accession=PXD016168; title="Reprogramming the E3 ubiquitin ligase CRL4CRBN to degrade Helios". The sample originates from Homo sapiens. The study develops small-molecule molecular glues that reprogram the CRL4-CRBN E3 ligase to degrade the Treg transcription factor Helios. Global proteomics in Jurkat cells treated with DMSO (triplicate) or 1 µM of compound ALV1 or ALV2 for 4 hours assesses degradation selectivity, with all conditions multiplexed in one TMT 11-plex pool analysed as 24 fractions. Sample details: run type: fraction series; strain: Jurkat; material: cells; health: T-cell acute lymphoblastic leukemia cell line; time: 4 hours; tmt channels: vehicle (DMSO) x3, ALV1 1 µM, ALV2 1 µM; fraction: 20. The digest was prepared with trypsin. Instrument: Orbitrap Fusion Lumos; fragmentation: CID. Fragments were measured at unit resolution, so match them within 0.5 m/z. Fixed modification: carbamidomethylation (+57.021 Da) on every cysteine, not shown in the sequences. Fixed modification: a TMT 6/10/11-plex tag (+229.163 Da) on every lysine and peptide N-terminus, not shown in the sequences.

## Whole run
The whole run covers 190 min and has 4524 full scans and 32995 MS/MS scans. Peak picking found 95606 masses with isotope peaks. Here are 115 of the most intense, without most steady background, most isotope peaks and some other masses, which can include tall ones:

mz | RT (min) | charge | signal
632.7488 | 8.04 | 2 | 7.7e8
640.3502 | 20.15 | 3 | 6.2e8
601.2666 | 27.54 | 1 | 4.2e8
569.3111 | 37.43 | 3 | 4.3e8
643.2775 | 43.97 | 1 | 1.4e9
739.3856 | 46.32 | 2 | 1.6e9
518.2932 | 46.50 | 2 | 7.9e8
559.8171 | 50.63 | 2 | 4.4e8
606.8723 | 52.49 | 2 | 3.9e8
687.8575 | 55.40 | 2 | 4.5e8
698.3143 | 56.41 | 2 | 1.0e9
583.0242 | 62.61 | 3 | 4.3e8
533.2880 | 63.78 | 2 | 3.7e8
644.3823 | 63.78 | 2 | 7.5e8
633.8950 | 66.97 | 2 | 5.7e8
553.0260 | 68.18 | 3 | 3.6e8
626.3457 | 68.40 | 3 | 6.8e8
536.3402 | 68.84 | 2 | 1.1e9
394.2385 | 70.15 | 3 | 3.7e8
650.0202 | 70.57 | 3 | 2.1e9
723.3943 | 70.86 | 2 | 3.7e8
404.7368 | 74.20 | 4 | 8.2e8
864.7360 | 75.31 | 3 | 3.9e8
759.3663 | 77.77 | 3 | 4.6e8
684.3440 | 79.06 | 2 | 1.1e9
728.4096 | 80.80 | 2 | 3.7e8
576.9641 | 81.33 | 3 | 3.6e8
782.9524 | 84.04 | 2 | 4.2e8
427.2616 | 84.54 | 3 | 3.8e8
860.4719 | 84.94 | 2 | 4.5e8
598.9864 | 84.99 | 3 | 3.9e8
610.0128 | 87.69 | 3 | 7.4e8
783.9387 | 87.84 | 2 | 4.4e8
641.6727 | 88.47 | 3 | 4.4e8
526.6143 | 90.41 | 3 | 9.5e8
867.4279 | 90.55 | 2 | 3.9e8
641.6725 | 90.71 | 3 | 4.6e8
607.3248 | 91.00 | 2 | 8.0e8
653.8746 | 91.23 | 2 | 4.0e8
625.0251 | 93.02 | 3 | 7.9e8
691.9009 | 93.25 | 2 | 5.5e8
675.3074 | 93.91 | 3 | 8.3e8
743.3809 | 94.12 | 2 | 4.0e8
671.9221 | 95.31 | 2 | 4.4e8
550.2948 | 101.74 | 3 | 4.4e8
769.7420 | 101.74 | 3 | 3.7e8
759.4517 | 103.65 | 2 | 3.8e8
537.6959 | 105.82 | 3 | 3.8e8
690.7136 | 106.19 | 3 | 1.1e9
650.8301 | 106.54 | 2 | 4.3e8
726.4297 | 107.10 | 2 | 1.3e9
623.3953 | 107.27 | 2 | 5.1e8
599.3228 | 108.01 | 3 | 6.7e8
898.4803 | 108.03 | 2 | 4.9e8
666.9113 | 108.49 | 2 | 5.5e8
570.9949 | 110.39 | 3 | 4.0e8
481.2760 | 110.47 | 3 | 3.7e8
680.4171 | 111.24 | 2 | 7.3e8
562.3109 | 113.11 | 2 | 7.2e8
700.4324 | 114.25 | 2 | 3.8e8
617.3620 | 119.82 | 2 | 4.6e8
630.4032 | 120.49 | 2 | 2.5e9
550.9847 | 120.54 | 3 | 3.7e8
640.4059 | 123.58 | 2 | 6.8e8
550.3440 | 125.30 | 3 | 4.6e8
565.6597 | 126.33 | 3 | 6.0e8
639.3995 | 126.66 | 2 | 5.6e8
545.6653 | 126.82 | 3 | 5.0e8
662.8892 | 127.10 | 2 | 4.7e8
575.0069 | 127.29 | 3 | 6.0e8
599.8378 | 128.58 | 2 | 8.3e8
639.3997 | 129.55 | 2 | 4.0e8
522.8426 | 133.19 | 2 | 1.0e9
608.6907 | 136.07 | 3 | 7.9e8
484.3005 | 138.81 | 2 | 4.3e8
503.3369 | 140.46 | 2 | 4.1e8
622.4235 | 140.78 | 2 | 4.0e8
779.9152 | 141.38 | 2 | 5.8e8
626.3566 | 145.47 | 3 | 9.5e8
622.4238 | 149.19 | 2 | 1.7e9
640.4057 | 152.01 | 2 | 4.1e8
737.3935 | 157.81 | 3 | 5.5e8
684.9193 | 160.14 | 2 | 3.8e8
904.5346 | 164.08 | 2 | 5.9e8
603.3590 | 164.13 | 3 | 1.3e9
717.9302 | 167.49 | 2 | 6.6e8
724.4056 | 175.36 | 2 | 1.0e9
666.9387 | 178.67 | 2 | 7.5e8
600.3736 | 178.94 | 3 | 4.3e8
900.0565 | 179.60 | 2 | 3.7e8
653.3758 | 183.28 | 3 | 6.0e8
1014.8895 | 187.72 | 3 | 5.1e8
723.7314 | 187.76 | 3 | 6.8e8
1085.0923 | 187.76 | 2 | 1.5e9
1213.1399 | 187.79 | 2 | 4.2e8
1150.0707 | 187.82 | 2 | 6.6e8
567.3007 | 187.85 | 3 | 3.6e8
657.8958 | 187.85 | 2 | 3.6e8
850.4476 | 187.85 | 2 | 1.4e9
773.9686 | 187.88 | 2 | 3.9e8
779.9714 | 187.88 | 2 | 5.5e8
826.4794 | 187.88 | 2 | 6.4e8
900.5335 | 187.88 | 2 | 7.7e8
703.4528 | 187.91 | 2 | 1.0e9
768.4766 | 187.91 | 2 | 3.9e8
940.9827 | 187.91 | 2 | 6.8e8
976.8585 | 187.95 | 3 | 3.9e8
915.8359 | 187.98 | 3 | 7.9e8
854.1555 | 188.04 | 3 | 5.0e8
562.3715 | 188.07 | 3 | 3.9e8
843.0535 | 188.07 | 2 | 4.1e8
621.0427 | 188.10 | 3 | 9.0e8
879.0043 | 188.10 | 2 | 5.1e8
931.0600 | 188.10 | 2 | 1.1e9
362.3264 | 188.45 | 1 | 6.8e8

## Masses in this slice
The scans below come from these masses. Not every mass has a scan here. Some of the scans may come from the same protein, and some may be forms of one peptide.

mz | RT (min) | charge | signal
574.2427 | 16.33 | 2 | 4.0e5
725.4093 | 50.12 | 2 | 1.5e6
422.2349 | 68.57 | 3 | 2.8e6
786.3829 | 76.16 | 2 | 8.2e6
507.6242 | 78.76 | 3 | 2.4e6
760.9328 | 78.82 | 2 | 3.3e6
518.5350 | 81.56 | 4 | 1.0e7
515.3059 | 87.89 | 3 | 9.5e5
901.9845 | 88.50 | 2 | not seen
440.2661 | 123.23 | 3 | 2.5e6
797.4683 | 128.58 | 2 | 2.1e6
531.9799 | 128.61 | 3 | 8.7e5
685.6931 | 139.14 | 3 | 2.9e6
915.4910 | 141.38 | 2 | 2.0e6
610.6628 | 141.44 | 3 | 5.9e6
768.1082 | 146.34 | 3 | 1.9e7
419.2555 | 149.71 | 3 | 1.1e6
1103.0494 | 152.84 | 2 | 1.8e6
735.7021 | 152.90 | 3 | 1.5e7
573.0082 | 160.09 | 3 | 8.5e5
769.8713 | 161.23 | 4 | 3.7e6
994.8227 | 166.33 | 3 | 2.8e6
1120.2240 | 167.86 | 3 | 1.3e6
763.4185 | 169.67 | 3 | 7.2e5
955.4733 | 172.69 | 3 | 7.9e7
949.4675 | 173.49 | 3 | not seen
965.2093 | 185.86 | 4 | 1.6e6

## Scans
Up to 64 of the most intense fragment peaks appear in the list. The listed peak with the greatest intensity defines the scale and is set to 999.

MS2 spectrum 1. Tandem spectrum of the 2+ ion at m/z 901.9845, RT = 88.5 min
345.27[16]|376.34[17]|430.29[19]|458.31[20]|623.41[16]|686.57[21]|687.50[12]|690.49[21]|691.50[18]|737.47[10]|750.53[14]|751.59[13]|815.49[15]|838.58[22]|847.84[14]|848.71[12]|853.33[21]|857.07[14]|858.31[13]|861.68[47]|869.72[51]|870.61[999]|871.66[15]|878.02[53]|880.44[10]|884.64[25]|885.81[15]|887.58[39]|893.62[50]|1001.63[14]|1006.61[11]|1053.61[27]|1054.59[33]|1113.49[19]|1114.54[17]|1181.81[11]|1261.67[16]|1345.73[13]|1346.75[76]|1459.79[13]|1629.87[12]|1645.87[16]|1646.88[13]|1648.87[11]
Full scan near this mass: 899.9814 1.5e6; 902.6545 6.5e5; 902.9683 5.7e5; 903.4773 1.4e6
Fragment assignments: 1053.61 is b7
Match: TYELTTDNM(ox)LK
Match confidence: fairly confident, 90%
From: E3 ubiquitin-protein ligase RNF213 (RNF213, Q63HN8)

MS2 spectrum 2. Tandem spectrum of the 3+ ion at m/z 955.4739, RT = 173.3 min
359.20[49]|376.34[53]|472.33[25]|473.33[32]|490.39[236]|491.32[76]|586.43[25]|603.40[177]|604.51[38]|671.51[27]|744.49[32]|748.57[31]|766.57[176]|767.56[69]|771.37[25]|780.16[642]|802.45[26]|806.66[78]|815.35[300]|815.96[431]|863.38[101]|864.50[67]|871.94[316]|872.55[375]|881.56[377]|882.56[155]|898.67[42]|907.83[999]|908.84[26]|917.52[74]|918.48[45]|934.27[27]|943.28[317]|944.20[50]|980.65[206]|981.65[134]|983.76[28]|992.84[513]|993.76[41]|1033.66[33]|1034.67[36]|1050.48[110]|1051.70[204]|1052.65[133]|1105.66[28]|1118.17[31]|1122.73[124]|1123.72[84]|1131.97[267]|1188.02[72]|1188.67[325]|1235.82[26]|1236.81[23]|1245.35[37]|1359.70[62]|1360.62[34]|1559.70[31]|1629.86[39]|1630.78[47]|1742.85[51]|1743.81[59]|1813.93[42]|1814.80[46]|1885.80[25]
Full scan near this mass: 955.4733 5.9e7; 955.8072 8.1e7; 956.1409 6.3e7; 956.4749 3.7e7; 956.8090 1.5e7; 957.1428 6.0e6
Fragment assignments: 376.34 is y1 | 490.39 is y2 | 603.40 is y3 | 766.57 is y4 | 881.56 is y5 | 980.65 is y6 | 1051.70 is y7 | 1122.73 is y8 | 1235.82 is y9 | 359.20 is b1 | 802.45 is b5 | 1359.70 is b10 | 780.16 is b12(2+) | 1629.86 is b13 | 815.35 is b13(2+) | 1742.85 is b14 | 871.94 is b14(2+) | 1813.93 is b15 | 907.83 is b15(2+) | 943.28 is b16(2+) | 992.84 is b17(2+) | 1131.97 is b19(2+) | 472.33 is y2-18 | 473.33 is y2-17 | 586.43 is y3-17 | 748.57 is y4-18 | 1033.66 is y7-18 | 1034.67 is y7-17 | 1105.66 is y8-17 | 898.67 is b15-18(2+) | 491.32 is y2+i | 604.51 is y3+i | 767.56 is y4+i | 882.56 is y5+i | 981.65 is y6+i | 1052.65 is y7+i | 1123.72 is y8+i | 1236.81 is y9+i | 1360.62 is b10+i | 1630.78 is b13+i | 1743.81 is b14+i | 1814.80 is b15+i
Match: EPACDDPDTEQAALAAVDYINK
Match confidence: confident, 99%
From: Alpha-2-HS-glycoprotein (AHSG, P12763, Bos taurus), a common contaminant

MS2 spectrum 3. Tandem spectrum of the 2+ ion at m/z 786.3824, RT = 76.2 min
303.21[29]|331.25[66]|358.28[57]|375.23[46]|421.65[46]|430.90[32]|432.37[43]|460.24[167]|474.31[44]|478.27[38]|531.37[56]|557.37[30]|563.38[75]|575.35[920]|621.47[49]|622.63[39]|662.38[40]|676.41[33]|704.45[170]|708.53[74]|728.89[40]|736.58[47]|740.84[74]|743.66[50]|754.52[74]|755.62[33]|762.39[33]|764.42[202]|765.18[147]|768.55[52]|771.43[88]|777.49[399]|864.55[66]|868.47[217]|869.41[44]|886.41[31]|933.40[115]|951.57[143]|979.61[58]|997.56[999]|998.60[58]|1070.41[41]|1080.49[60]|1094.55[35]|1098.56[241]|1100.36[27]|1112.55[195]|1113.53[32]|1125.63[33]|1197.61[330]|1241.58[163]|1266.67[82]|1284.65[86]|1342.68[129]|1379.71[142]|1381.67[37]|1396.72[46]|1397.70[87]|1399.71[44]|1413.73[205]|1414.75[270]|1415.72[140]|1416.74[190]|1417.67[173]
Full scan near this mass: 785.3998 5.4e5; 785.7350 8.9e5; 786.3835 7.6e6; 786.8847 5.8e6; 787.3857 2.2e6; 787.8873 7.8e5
Fragment assignments: 375.23 is y3 | 474.31 is y4 | 621.47 is y5 | 708.53 is y6 | 868.47 is y7 | 997.56 is y8 | 1112.55 is y9 | 1241.58 is y10 | 331.25 is b1 | 460.24 is b2 | 575.35 is b3 | 704.45 is b4 | 864.55 is b5 | 951.57 is b6 | 1098.56 is b7 | 1197.61 is b8 | 1284.65 is b9 | 1397.70 is b10 | 358.28 is y3-17 | 979.61 is y8-18 | 1094.55 is y9-18 | 557.37 is b3-18 | 933.40 is b6-18 | 1080.49 is b7-18 | 1266.67 is b9-18 | 1379.71 is b10-18 | 303.21 is a1 | 432.37 is a2 | 676.41 is a4 | 777.49 is precursor-18(2+) | 869.41 is y7+i | 998.60 is y8+i | 1113.53 is y9+i
Match: TEDECSFVSLR
Match confidence: confident, 99%
From: E3 ubiquitin-protein ligase RNF213 (RNF213, Q63HN8)

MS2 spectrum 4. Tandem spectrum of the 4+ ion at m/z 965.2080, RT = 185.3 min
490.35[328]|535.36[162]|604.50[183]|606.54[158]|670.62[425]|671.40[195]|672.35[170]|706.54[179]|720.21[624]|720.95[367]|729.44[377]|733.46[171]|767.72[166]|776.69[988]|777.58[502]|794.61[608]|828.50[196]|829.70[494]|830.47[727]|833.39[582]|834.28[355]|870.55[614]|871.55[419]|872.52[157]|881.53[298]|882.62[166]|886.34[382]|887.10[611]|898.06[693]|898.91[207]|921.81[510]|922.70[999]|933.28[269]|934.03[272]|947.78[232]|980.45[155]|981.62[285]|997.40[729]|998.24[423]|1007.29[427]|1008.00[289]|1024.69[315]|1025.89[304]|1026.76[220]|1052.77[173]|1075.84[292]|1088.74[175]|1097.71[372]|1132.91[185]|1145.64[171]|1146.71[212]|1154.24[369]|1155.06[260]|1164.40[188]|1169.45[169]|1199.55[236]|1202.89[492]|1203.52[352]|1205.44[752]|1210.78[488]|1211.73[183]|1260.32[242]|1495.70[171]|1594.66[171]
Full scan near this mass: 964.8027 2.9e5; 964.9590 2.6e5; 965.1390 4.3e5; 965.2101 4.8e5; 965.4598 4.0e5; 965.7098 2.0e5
Fragment assignments: 535.36 is y5 | 729.44 is y7 | 828.50 is y8 | 933.28 is y18(2+) | 490.35 is b2 | 604.50 is b3 | 733.46 is b4 | 870.55 is b5 | 1024.69 is b7 | 670.62 is b10(2+) | 720.21 is b11(2+) | 776.69 is b12(2+) | 833.39 is b13(2+) | 997.40 is b16(2+) | 1132.91 is b19(2+) | 871.55 is b5+i
Match: FLNEHPGGEEVLLEQAGVDASESFEDVGHSSDAR isolated at M+1
Match confidence: doubtful, 25%
Alternative assignments: FLNEHPGGEEVLLEQ(deam)AGVDASESFEDVGHSSDAR [doubtful, 10%]; FLN(deam)EHPGGEEVLLEQAGVDASESFEDVGHSSDAR [doubtful, 5%]
From: Cytochrome b5 type B (CYB5B, O43169), if the peptide is right

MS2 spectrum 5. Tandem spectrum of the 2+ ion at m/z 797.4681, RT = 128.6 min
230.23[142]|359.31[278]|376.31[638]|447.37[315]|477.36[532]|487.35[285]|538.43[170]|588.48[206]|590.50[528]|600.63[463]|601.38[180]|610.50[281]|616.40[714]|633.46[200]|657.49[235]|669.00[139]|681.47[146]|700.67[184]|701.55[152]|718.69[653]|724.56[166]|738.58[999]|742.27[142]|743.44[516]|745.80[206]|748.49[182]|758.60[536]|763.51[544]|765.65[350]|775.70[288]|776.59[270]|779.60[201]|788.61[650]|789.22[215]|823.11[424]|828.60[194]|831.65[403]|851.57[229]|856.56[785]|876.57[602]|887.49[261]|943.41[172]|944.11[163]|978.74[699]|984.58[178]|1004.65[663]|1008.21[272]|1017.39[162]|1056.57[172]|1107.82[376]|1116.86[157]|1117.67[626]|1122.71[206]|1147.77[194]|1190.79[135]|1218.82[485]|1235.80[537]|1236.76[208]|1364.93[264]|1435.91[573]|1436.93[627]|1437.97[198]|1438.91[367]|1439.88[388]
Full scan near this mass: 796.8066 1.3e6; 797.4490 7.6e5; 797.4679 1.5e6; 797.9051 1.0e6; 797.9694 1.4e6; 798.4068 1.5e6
Fragment assignments: 376.31 is y1 | 477.36 is y2 | 590.50 is y3 | 718.69 is y4 | 831.65 is y5 | 978.74 is y6 | 1107.82 is y7 | 1235.80 is y8 | 359.31 is b1 | 487.35 is b2 | 616.40 is b3 | 763.51 is b4 | 876.57 is b5 | 1004.65 is b6 | 1117.67 is b7 | 1218.82 is b8 | 588.48 is a3 | 1190.79 is a8 | 788.61 is precursor-18(2+) | 1236.76 is y8+i
Match: EQEFLQLTK
Match confidence: confident, 99%
From: Kelch repeat and BTB domain-containing protein 8 (KBTBD8, Q8NFY9)

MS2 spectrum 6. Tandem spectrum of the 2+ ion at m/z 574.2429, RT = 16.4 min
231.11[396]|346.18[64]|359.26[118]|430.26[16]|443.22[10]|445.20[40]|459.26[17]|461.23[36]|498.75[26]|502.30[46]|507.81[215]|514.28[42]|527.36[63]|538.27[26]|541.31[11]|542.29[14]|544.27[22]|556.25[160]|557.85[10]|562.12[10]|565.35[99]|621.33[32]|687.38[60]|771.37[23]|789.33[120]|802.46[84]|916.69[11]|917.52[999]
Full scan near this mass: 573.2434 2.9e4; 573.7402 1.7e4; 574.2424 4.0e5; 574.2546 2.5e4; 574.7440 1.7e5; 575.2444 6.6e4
Fragment assignments: 231.11 is y2 | 346.18 is y3 | 461.23 is y4 | 621.33 is y5 | 789.33 is y7 | 359.26 is b1 | 527.36 is b3 | 687.38 is b4 | 802.46 is b5 | 917.52 is b6 | 443.22 is y4-18 | 771.37 is y7-18 | 565.35 is precursor-18(2+)
Match: EPACDDPD
Match confidence: confident, 99%
From: Alpha-2-HS-glycoprotein (AHSG, P12763, Bos taurus), a common contaminant

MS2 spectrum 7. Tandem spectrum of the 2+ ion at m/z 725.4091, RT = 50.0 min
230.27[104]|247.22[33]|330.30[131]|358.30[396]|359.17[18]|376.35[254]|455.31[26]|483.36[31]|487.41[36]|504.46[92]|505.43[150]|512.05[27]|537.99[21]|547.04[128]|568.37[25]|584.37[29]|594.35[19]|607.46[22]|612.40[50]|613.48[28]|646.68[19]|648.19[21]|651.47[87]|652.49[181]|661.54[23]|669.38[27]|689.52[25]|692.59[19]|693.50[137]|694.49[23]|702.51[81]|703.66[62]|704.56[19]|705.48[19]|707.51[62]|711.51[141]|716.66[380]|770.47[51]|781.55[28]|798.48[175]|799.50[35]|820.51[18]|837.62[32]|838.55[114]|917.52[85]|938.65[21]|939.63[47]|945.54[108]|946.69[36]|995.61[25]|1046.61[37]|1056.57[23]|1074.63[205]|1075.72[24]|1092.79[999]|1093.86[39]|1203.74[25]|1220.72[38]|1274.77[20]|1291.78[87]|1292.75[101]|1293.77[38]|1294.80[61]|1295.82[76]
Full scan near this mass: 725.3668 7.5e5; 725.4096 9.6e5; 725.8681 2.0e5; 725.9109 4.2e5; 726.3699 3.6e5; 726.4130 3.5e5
Fragment assignments: 376.35 is y1 | 504.46 is y2 | 651.47 is y3 | 837.62 is y5 | 938.65 is y6 | 995.61 is y7 | 1092.79 is y8 | 547.04 is y8(2+) | 358.30 is b1 | 455.31 is b2 | 799.50 is b6 | 1074.63 is b8 | 487.41 is y2-17 | 820.51 is y5-17 | 711.51 is b5-17 | 781.55 is b6-18 | 1056.57 is b8-18 | 330.30 is a1 | 1046.61 is a8 | 716.66 is precursor-18(2+) | 359.17 is b1+i | 1093.86 is y8+i
Match: QPGTDAFQK
Match confidence: confident, 99%
From: MYND-type zinc finger-containing chromatin reader ZMYND8 (ZMYND8, Q9ULU4)

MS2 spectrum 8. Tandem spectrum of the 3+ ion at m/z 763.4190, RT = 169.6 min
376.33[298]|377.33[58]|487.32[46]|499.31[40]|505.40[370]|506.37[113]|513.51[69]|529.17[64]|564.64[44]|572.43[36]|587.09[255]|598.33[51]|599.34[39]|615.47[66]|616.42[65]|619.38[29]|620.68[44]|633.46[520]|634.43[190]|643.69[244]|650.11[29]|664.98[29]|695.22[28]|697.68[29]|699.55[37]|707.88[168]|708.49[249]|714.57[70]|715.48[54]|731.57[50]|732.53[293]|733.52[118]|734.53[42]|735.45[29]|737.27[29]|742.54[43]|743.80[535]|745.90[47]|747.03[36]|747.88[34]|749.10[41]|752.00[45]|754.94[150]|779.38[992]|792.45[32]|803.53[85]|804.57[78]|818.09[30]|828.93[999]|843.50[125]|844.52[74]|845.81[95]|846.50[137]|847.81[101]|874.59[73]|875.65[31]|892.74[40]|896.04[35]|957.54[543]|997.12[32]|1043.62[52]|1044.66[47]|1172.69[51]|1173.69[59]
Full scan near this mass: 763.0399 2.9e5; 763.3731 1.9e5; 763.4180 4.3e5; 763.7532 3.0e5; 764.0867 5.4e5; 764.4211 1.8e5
Fragment assignments: 376.33 is y1 | 505.40 is y2 | 633.46 is y3 | 732.53 is y4 | 803.53 is y5 | 874.59 is y6 | 843.50 is b5 | 1043.62 is b7 | 1172.69 is b8 | 587.09 is b8(2+) | 643.69 is b9(2+) | 707.88 is b10(2+) | 743.80 is b11(2+) | 779.38 is b12(2+) | 828.93 is b13(2+) | 487.32 is y2-18 | 615.47 is y3-18 | 377.33 is y1+i | 506.37 is y2+i | 634.43 is y3+i | 733.52 is y4+i | 875.65 is y6+i
Match: ENQEISLELEAAVQEK
Match confidence: confident, 99%
From: Centrosomal protein of 135 kDa (CEP135, Q66GS9)

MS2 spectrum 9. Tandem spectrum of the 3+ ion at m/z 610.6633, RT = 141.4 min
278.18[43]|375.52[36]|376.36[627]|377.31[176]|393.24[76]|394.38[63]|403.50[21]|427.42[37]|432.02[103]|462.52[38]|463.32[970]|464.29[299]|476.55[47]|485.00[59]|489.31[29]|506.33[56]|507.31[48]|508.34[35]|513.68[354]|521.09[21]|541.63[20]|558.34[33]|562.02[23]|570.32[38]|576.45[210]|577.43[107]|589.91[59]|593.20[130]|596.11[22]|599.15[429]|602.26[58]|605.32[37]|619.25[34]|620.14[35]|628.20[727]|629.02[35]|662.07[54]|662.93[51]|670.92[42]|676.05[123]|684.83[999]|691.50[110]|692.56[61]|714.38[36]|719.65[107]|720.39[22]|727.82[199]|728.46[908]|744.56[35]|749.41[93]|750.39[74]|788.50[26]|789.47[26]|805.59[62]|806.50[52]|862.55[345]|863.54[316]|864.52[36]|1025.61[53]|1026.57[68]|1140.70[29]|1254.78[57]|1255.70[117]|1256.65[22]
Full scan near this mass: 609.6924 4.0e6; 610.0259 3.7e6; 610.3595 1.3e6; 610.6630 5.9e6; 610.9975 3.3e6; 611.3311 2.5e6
Fragment assignments: 376.36 is y1 | 463.32 is y2 | 576.45 is y3 | 691.50 is y4 | 805.59 is y5 | 485.00 is y6(2+) | 749.41 is b5 | 862.55 is b6 | 432.02 is b6(2+) | 1025.61 is b7 | 513.68 is b7(2+) | 570.32 is b8(2+) | 1254.78 is b9 | 628.20 is b9(2+) | 684.83 is b10(2+) | 727.82 is b11(2+) | 788.50 is y5-17 | 377.31 is y1+i | 464.29 is y2+i | 577.43 is y3+i | 692.56 is y4+i
Match: GTMTEIYNDLSK
Match confidence: confident, 99%
From: MYND-type zinc finger-containing chromatin reader ZMYND8 (ZMYND8, Q9ULU4)

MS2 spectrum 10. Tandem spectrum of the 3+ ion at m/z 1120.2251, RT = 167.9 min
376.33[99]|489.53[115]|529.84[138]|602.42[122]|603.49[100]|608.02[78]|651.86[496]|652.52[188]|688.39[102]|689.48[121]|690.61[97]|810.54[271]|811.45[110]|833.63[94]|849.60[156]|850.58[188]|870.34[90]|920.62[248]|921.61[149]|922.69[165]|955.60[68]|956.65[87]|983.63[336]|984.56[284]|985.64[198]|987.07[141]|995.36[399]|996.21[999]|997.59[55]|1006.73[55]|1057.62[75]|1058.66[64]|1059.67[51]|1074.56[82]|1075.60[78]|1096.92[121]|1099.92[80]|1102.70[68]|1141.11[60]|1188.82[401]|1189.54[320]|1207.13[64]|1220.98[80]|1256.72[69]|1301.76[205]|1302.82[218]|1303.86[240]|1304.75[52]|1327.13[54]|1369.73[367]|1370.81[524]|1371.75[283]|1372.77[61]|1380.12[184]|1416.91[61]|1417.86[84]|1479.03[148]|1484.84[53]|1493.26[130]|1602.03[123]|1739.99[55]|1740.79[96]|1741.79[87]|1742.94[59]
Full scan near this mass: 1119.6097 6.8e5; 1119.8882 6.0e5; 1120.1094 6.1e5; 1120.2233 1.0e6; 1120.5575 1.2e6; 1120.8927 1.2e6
Fragment assignments: 376.33 is y1 | 489.53 is y2 | 689.48 is y4 | 849.60 is y5 | 920.62 is y6 | 1057.62 is y7 | 1301.76 is y9 | 651.86 is y9(2+) | 1416.91 is y10 | 608.02 is y14(3+) | 995.36 is y16(2+) | 983.63 is b8 | 1369.73 is b12 | 1739.99 is b16 | 955.60 is a8 | 602.42 is b4 or y3 | 870.34 is b16(2+) or b7 | 921.61 is y6+i | 1058.66 is y7+i
Match: SSPTPNGIPSSDPASDAMDPFHACSILK isolated at M+1
Match confidence: fairly confident, 90%
From: Kelch repeat and BTB domain-containing protein 8 (KBTBD8, Q8NFY9)

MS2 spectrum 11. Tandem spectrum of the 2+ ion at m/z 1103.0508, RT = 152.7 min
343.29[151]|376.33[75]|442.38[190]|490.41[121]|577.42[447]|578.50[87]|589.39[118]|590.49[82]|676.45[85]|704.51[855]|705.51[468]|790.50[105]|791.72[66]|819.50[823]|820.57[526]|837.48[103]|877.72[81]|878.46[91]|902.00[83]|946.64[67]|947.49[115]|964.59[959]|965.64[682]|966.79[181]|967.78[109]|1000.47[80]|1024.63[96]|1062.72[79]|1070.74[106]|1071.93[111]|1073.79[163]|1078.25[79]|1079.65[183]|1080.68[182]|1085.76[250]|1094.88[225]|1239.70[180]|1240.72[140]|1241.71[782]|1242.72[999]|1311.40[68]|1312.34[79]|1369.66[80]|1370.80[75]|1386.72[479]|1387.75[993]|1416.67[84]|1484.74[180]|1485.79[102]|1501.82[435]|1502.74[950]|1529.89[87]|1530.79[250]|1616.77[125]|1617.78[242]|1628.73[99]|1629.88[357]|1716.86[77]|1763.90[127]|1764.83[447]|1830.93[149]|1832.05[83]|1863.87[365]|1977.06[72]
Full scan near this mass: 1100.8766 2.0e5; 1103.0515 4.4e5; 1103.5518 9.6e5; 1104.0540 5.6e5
Fragment assignments: 376.33 is y1 | 490.41 is y2 | 577.42 is y3 | 676.45 is y4 | 790.50 is y5 | 877.72 is y6 | 964.59 is y7 | 1079.65 is y8 | 1239.70 is y9 | 1386.72 is y10 | 1501.82 is y11 | 1616.77 is y12 | 1763.90 is y13 | 343.29 is b1 | 442.38 is b2 | 589.39 is b3 | 704.51 is b4 | 819.50 is b5 | 1241.71 is b8 | 1529.89 is b11 | 1628.73 is b12 | 946.64 is y7-18 | 947.49 is y7-17 | 1062.72 is y8-17 | 1369.66 is y10-17 | 1484.74 is y11-17 | 578.50 is y3+i | 705.51 is b4+i | 820.57 is b5+i | 965.64 is y7+i | 1240.72 is y9+i | 1370.80 is y10-17+i | 1485.79 is y11-17+i
Match: LVFDDFCDSSNVSNK
Match confidence: confident, 99%
From: ORC ubiquitin ligase 1 (OBI1, Q5W0B1)

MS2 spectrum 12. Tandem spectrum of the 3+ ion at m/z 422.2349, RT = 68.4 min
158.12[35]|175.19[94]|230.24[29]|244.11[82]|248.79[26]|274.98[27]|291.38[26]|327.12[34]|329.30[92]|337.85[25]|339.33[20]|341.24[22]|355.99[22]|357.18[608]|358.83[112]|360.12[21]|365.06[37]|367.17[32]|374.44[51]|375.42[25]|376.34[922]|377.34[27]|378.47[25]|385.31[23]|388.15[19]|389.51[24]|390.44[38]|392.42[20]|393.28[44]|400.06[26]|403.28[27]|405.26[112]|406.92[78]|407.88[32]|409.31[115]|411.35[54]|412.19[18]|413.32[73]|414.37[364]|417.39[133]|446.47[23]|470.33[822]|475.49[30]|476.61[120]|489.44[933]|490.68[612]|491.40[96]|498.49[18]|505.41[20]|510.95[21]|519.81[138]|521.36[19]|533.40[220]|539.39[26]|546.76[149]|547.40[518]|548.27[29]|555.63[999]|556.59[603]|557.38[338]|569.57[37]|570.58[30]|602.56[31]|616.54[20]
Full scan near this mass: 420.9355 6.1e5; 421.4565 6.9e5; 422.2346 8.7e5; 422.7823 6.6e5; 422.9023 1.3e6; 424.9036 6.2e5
Fragment assignments: none
Match: no peptide assigned

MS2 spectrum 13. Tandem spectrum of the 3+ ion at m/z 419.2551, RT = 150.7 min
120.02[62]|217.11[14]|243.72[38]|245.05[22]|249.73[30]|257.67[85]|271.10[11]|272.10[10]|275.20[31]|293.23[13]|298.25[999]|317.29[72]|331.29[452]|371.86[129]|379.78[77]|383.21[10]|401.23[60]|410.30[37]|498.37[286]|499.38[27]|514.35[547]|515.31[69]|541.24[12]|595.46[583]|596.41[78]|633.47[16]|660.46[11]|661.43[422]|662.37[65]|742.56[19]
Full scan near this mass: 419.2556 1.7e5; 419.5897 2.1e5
Fragment assignments: 401.23 is y3 | 498.37 is y4 | 249.73 is y4(2+) | 595.46 is y5 | 298.25 is y5(2+) | 742.56 is y6 | 371.86 is y6(2+) | 514.35 is b2 | 257.67 is b2(2+) | 661.43 is b3 | 331.29 is b3(2+) | 379.78 is b4(2+) | 120.02 is imm F | 499.38 is y4+i | 515.31 is b2+i | 596.41 is y5+i | 662.37 is b3+i
Match: FHFPPLLR
Match confidence: confident, 99%
From: BOS complex subunit NOMO1 (NOMO1, Q15155) (or a close relative)

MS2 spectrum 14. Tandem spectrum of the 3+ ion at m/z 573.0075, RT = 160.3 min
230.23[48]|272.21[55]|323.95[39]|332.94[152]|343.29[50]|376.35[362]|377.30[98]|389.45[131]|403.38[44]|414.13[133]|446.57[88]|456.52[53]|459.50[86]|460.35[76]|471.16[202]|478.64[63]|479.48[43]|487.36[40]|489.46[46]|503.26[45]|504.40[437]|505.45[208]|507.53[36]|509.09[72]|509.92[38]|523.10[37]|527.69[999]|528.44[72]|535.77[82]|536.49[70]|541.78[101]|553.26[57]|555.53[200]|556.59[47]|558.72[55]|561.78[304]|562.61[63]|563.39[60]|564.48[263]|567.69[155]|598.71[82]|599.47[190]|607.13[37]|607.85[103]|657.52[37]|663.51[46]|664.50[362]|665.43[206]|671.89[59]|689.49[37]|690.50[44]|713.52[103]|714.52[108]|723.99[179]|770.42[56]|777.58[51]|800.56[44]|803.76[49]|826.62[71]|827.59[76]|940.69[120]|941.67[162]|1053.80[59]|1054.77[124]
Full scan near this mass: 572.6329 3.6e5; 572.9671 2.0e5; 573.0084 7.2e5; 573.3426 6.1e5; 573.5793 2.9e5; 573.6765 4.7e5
Fragment assignments: 376.35 is y1 | 504.40 is y2 | 664.50 is y3 | 332.94 is y3(2+) | 777.58 is y4 | 389.45 is y4(2+) | 446.57 is y5(2+) | 343.29 is b1 | 713.52 is b4 | 826.62 is b5 | 414.13 is b5(2+) | 940.69 is b6 | 471.16 is b6(2+) | 1053.80 is b7 | 527.69 is b7(2+) | 487.36 is y2-17 | 377.30 is y1+i | 665.43 is y3+i
Match: LQLELNLCQK
Match confidence: confident, 99%
From: Centrosomal protein of 135 kDa (CEP135, Q66GS9)

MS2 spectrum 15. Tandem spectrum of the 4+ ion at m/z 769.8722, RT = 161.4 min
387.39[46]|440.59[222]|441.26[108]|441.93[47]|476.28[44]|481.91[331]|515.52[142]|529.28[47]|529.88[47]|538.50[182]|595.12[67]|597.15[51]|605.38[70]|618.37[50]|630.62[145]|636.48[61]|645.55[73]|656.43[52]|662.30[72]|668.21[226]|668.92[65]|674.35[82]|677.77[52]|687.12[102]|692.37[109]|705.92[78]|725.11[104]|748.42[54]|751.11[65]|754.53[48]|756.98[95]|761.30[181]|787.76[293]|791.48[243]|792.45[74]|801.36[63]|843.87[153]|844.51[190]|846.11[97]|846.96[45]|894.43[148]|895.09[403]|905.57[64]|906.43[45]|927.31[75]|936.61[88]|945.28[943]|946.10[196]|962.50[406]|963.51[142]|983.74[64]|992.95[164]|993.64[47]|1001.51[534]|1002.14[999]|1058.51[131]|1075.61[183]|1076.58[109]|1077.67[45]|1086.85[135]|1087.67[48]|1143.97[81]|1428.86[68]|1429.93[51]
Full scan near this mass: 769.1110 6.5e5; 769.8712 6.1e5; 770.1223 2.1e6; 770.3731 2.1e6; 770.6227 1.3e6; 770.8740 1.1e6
Fragment assignments: 787.76 is y12(2+) | 843.87 is y13(2+) | 894.43 is y14(2+) | 945.28 is y15(2+) | 630.62 is y15(3+) | 668.21 is y16(3+) | 1086.85 is y18(2+) | 725.11 is y18(3+) | 476.28 is b2 | 605.38 is b3 | 692.37 is b4 | 905.57 is b6 | 962.50 is b7 | 481.91 is b7(2+) | 674.35 is b4-18 | 538.50 is y8(2+) or b8(2+) | 791.48 is y6 or b5 | 1001.51 is y16(2+) or b16(2+) | 1075.61 is y8 or b8 | 1143.97 is y19(2+) or b18(2+) | 906.43 is b6+i | 963.51 is b7+i
Match: MDESVNGILTTLCNHSFHSQCLQR
Match confidence: confident, 99%
From: BRCA1-associated protein (BRAP, Q7Z569)

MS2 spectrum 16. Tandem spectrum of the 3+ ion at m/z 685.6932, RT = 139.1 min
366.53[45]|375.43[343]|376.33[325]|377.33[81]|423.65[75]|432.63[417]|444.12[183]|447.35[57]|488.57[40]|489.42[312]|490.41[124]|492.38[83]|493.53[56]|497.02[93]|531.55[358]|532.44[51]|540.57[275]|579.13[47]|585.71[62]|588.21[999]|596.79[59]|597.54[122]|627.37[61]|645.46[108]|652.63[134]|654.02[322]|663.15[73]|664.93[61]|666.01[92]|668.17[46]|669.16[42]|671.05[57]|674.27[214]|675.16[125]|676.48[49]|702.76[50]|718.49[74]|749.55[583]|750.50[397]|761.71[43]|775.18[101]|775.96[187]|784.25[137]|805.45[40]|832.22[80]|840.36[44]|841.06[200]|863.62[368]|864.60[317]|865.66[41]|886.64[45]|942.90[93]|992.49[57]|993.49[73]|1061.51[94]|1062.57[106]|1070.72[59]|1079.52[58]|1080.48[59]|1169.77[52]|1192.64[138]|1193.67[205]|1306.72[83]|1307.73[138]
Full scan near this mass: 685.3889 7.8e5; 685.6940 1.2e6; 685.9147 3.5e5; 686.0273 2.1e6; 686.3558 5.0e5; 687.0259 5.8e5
Fragment assignments: 376.33 is y1 | 489.42 is y2 | 652.63 is y3 | 749.55 is y4 | 863.62 is y5 | 492.38 is b2 | 992.49 is b6 | 497.02 is b6(2+) | 1079.52 is b7 | 540.57 is b7(2+) | 1192.64 is b8 | 784.25 is b11(2+) | 1061.51 is b7-18 | 1062.57 is b7-17 | 531.55 is b7-18(2+) | 775.18 is b11-18(2+) | 375.43 is y4(2+) or b4(2+) | 432.63 is y5(2+) or b5(2+) | 654.02 is b9(2+) or y9(2+) | 1306.72 is b9 or y9 | 377.33 is y1+i | 490.41 is y2+i
Match: DFPCDQSINPYLK
Match confidence: confident, 99%
From: Kelch repeat and BTB domain-containing protein 8 (KBTBD8, Q8NFY9)

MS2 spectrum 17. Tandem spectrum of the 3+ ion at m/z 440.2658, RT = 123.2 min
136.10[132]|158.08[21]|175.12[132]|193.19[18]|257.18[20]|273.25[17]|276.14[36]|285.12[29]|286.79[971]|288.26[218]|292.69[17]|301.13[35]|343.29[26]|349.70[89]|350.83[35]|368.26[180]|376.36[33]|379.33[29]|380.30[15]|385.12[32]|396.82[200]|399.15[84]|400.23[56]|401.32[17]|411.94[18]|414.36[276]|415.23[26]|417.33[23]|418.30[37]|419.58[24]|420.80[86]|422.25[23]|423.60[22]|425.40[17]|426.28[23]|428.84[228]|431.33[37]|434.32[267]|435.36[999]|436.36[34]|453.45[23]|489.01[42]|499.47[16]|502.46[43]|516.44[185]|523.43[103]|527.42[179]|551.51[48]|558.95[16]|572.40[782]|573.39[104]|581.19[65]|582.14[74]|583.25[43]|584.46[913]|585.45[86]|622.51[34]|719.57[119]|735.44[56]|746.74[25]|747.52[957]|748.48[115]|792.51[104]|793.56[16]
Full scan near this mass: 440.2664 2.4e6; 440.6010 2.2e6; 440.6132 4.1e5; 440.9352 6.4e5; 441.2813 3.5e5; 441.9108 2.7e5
Fragment assignments: 175.12 is y1 | 288.26 is y2 | 435.36 is y3 | 572.40 is y4 | 286.79 is y4(2+) | 735.44 is y5 | 368.26 is y5(2+) | 792.51 is y6 | 396.82 is y6(2+) | 453.45 is y7(2+) | 489.01 is y8(2+) | 343.29 is b1 | 414.36 is b2 | 527.42 is b3 | 584.46 is b4 | 747.52 is b5 | 516.44 is b7(2+) | 417.33 is y3-18 | 418.30 is y3-17 | 136.10 is imm Y | 415.23 is b2+i | 436.36 is y3+i | 573.39 is y4+i | 585.45 is b4+i | 748.48 is b5+i | 793.56 is y6+i
Match: LALGYHFLR
Match confidence: confident, 99%
From: UV-stimulated scaffold protein A (UVSSA, Q2YD98)

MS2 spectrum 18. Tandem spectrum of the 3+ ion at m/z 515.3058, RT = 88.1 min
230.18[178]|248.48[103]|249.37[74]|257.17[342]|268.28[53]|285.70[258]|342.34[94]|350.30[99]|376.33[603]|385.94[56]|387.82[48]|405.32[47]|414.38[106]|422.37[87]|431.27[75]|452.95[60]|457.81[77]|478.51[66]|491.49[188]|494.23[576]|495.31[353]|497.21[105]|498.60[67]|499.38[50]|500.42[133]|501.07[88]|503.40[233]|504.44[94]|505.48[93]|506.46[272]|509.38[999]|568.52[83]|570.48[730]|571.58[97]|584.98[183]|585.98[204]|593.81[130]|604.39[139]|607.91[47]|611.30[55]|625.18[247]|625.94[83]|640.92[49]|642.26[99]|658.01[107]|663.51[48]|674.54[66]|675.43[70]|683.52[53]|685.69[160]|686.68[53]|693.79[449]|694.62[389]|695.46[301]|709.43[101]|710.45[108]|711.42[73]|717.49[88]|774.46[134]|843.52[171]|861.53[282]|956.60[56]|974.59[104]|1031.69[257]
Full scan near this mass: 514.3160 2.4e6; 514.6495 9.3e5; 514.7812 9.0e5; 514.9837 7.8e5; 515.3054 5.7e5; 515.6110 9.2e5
Fragment assignments: 376.33 is y1 | 570.48 is y3 | 285.70 is y3(2+) | 683.52 is y4 | 414.38 is y6(2+) | 503.40 is b2 | 604.39 is b3 | 717.49 is b4 | 774.46 is b5 | 387.82 is b5(2+) | 861.53 is b6 | 431.27 is b6(2+) | 974.59 is b7 | 1031.69 is b8 | 584.98 is b9(2+) | 405.32 is y6-18(2+) | 843.52 is b6-18 | 422.37 is b6-18(2+) | 956.60 is b7-18 | 509.38 is precursor-18(3+) | 504.44 is b2+i | 571.58 is y3+i
Match: CLTLGSLGHK
Match confidence: confident, 99%
From: E3 ubiquitin-protein ligase RNF213 (RNF213, Q63HN8)

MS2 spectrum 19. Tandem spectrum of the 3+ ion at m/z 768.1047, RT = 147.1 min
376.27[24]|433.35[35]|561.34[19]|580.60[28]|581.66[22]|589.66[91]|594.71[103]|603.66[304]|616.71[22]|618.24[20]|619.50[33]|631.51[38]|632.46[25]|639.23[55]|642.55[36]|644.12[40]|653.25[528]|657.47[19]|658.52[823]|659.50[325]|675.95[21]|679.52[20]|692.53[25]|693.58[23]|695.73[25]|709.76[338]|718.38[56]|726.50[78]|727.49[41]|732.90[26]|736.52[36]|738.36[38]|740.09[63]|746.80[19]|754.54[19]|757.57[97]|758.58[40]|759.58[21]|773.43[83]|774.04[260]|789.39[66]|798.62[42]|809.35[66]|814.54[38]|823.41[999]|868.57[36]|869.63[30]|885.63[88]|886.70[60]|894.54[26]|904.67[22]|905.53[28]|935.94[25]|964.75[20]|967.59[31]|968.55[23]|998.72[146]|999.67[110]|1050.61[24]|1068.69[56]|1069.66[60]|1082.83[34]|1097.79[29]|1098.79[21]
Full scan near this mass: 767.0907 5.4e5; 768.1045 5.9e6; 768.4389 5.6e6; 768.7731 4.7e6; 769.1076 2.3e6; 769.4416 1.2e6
Fragment assignments: 376.27 is y1 | 433.35 is y2 | 658.52 is y4 | 757.57 is y5 | 885.63 is y6 | 998.72 is y7 | 1097.79 is y8 | 726.50 is b4 | 967.59 is b6 | 1068.69 is b7 | 603.66 is b8(2+) | 653.25 is b9(2+) | 709.76 is b10(2+) | 773.43 is b11(2+) | 823.41 is b12(2+) | 868.57 is y6-17 | 1050.61 is b7-18 | 594.71 is b8-18(2+) or b8-17(2+) | 659.50 is y4+i | 727.49 is b4+i | 758.58 is y5+i | 886.70 is y6+i | 968.55 is b6+i | 999.67 is y7+i | 1098.79 is y8+i
Match: AYFDLQTHVIQVPQGK
Match confidence: confident, 99%
From: PHD finger protein 10 (PHF10, Q8WUB8)

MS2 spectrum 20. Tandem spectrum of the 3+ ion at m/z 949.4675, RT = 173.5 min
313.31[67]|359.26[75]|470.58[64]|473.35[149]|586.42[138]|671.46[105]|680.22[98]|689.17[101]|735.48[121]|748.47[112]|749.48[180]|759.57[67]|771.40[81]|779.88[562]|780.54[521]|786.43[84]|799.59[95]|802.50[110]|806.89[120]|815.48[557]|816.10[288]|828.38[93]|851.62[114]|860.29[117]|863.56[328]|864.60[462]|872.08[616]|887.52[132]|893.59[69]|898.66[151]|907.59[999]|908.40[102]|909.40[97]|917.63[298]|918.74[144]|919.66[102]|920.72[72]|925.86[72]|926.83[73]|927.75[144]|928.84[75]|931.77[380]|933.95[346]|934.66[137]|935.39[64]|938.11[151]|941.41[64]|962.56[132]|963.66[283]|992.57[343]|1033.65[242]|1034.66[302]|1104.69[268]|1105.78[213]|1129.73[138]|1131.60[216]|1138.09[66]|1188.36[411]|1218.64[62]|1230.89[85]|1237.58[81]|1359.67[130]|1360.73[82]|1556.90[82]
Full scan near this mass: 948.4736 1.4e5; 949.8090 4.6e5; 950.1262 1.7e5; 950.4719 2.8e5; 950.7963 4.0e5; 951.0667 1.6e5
Relative to scan 2, this peptide measures about 18.02 Da lighter. Recurring here: scan 2's b5, b10, b12(2+), b13(2+), b14(2+), b15(2+) and b17(2+). Moved by the same mass: that scan's y5 to 863.56, y6 to 962.56, y7 to 1033.65, y8 to 1104.69.
Fragment assignments: 863.56 is y5 | 962.56 is y6 | 1033.65 is y7 | 1104.69 is y8 | 802.50 is b5 | 1129.73 is b8 | 1359.67 is b10 | 779.88 is b12(2+) | 815.48 is b13(2+) | 872.08 is b14(2+) | 907.59 is b15(2+) | 992.57 is b17(2+) | 473.35 is y2-17 | 586.42 is y3-17 | 748.47 is y4-18 | 749.48 is y4-17 | 898.66 is b15-18(2+) | 933.95 is b16-18(2+) | 735.48 is b11-18(2+) or y12-18(2+) | 1105.78 is y8+i | 1360.73 is b10+i
Match: EPACDDPDTEQAALAAVD(-h2o)YINK
Match confidence: leaning, 70%
From: Alpha-2-HS-glycoprotein (AHSG, P12763, Bos taurus), a common contaminant, if the peptide is right

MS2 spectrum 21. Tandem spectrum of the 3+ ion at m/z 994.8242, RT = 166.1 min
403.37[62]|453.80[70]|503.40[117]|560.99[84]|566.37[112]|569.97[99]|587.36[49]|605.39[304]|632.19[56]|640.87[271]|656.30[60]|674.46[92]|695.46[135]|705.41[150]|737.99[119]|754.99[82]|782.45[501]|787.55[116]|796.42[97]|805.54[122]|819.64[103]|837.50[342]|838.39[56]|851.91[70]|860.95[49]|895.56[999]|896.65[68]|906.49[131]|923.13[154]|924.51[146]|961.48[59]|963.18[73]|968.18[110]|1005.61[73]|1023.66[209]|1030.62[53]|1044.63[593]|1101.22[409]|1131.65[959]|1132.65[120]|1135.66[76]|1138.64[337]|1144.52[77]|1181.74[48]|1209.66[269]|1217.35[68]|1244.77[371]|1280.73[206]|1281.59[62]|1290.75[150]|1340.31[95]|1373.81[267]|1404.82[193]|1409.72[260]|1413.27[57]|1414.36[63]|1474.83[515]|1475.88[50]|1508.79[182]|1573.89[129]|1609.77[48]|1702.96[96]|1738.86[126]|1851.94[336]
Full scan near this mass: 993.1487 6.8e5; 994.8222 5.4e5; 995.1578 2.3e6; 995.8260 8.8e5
Fragment assignments: 403.37 is y3 | 695.46 is y5 | 782.45 is y6 | 895.56 is y7 | 1131.65 is y9 | 566.37 is y9(2+) | 1244.77 is y10 | 1373.81 is y11 | 1474.83 is y12 | 737.99 is y12(2+) | 1573.89 is y13 | 787.55 is y13(2+) | 1702.96 is y14 | 851.91 is y14(2+) | 923.13 is y16(2+) | 587.36 is b3 | 674.46 is b4 | 837.50 is b5 | 924.51 is b6 | 1023.66 is b7 | 1138.64 is b8 | 569.97 is b8(2+) | 1209.66 is b9 | 605.39 is b9(2+) | 1280.73 is b10 | 640.87 is b10(2+) | 1409.72 is b11 | 705.41 is b11(2+) | 1508.79 is b12 | 754.99 is b12(2+) | 1609.77 is b13 | 805.54 is b13(2+) | 1738.86 is b14 | 1851.94 is b15 | 1044.63 is b17(2+) | 1101.22 is b18(2+) | 1144.52 is b19(2+) | 1290.75 is b21(2+) | 1340.31 is b22(2+) | 1404.82 is b23(2+) | 906.49 is b6-18 | 1005.61 is b7-18 | 796.42 is b13-18(2+) | 860.95 is b14-18(2+) | 1135.66 is b19-18(2+) | 1217.35 is b20-18(2+) | 1181.74 is a9 | 838.39 is b5+i | 896.65 is y7+i | 1132.65 is y9+i | 1281.59 is b10+i | 1475.88 is y12+i
Match: ENNSYSVDAAEVTELHVISYEVER
Match confidence: confident, 99%
From: E3 ubiquitin-protein ligase RNF213 (RNF213, Q63HN8)

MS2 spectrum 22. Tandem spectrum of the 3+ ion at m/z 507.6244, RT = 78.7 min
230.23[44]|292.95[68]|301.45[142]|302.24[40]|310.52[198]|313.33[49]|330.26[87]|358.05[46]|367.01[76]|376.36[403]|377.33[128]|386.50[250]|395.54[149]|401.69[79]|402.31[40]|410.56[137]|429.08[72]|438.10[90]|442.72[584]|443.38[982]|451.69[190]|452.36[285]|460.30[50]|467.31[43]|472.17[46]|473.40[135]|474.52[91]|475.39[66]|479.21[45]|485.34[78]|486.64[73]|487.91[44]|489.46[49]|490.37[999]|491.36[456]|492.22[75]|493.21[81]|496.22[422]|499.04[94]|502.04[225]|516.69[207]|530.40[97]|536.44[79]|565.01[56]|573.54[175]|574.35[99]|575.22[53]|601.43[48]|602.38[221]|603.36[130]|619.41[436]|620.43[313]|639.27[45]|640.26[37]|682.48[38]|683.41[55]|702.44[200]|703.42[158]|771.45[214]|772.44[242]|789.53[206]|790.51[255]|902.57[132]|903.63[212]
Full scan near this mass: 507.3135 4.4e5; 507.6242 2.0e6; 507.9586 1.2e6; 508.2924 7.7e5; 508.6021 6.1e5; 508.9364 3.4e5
Fragment assignments: 376.36 is y1 | 490.37 is y2 | 619.41 is y3 | 367.01 is y4(2+) | 410.56 is y5(2+) | 460.30 is b2 | 702.44 is b4 | 789.53 is b5 | 395.54 is b5(2+) | 902.57 is b6 | 451.69 is b6(2+) | 601.43 is y3-18 | 602.38 is y3-17 | 771.45 is b5-18 | 386.50 is b5-18(2+) | 442.72 is b6-18(2+) | 377.33 is y1+i
Match: ETIESLENK
Match confidence: confident, 99%
From: Centrosomal protein of 135 kDa (CEP135, Q66GS9)

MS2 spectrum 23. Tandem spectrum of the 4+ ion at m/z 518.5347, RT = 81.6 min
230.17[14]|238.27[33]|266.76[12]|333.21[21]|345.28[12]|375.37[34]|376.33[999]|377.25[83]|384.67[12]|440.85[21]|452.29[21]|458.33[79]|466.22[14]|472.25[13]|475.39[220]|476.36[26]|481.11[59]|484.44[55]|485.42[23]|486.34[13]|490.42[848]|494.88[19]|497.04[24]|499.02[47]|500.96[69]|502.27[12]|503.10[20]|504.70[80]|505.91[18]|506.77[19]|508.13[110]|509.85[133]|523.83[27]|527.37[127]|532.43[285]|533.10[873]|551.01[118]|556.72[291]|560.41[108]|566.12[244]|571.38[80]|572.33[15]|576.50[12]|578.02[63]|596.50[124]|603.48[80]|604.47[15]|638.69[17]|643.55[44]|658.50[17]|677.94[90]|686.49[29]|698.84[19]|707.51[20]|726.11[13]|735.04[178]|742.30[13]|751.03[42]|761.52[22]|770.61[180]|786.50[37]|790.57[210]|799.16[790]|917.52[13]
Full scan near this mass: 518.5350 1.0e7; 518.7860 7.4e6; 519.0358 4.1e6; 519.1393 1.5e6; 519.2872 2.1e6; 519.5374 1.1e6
Fragment assignments: 376.33 is y1 | 475.39 is y2 | 238.27 is y2(2+) | 532.43 is y3 | 603.48 is y4 | 440.85 is y6(2+) | 578.02 is y8(2+) | 643.55 is y9(2+) | 751.03 is y11(2+) | 571.38 is b3 | 786.50 is b5 | 596.50 is b8(2+) | 677.94 is b9(2+) | 735.04 is b10(2+) | 490.42 is b10(3+) | 770.61 is b11(2+) | 799.16 is b12(2+) | 533.10 is b12(3+) | 566.12 is b13(3+) | 761.52 is b11-18(2+) | 377.25 is y1+i | 476.36 is y2+i | 572.33 is b3+i | 604.47 is y4+i
Match: DLLSQMHHYNAGVK
Match confidence: confident, 99%
From: Testis-expressed protein 10 (TEX10, Q9NXF1)

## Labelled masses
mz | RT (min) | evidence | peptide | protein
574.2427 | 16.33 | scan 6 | EPACDDPD | AHSG of Bos taurus, a contaminant
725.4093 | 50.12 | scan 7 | QPGTDAFQK | ZMYND8
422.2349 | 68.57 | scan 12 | unknown | -
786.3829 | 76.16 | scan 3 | TEDECSFVSLR | RNF213
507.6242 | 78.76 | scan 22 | ETIESLENK | CEP135
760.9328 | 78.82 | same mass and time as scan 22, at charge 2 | ETIESLENK | CEP135
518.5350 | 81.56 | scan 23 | DLLSQMHHYNAGVK | TEX10
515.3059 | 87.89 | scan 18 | CLTLGSLGHK | RNF213
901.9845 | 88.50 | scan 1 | TYELTTDNM(ox)LK | RNF213
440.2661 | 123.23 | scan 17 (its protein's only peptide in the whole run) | LALGYHFLR | UVSSA (rests on one peptide)
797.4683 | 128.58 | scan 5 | EQEFLQLTK | KBTBD8
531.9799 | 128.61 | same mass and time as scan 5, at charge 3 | EQEFLQLTK | KBTBD8
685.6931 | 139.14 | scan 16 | DFPCDQSINPYLK | KBTBD8
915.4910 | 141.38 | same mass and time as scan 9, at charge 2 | GTMTEIYNDLSK | ZMYND8
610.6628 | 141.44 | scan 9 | GTMTEIYNDLSK | ZMYND8
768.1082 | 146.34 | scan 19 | AYFDLQTHVIQVPQGK | PHF10
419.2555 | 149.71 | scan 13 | FHFPPLLR | NOMO1 (or a close relative)
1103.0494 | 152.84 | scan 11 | LVFDDFCDSSNVSNK | OBI1
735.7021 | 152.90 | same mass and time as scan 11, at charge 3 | LVFDDFCDSSNVSNK | OBI1
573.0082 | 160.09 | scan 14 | LQLELNLCQK | CEP135
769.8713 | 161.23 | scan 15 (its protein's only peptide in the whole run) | MDESVNGILTTLCNHSFHSQCLQR | BRAP (rests on one peptide)
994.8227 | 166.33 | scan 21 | ENNSYSVDAAEVTELHVISYEVER | RNF213
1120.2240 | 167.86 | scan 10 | SSPTPNGIPSSDPASDAMDPFHACSILK isolated at M+1 | KBTBD8
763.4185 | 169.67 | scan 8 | ENQEISLELEAAVQEK | CEP135
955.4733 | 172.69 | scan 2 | EPACDDPDTEQAALAAVDYINK | AHSG of Bos taurus, a contaminant
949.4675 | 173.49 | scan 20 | EPACDDPDTEQAALAAVD(-h2o)YINK (uncertain) | AHSG of Bos taurus, a contaminant, if the peptide is right
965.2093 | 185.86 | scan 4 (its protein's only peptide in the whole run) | FLNEHPGGEEVLLEQAGVDASESFEDVGHSSDAR isolated at M+1 (only a guess) | CYB5B, if the peptide is right (rests on one peptide)

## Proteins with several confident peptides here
- Scans 1, 3, 18 and 21: 4 peptides of E3 ubiquitin-protein ligase RNF213 (RNF213, Q63HN8). These scans cover residues 1881-1890, 2392-2402, 2629-2639 and 4904-4927 of its 5207 residues.
- Scans 2 and 6: 2 peptides of Alpha-2-HS-glycoprotein (AHSG, P12763, Bos taurus), a common contaminant. These scans cover residues 29-50 of its 359 residues. Scan 20 may belong here too.
- Scans 5, 10 and 16: 3 peptides of Kelch repeat and BTB domain-containing protein 8 (KBTBD8, Q8NFY9). These scans cover residues 10-37, 185-193 and 514-526 of its 601 residues.
- Scans 7 and 9: 2 peptides of MYND-type zinc finger-containing chromatin reader ZMYND8 (ZMYND8, Q9ULU4). These scans cover residues 167-175 and 939-950 of its 1186 residues.
- Scans 8, 14 and 22: 3 peptides of Centrosomal protein of 135 kDa (CEP135, Q66GS9). These scans cover residues 368-377, 636-644 and 833-848 of its 1140 residues.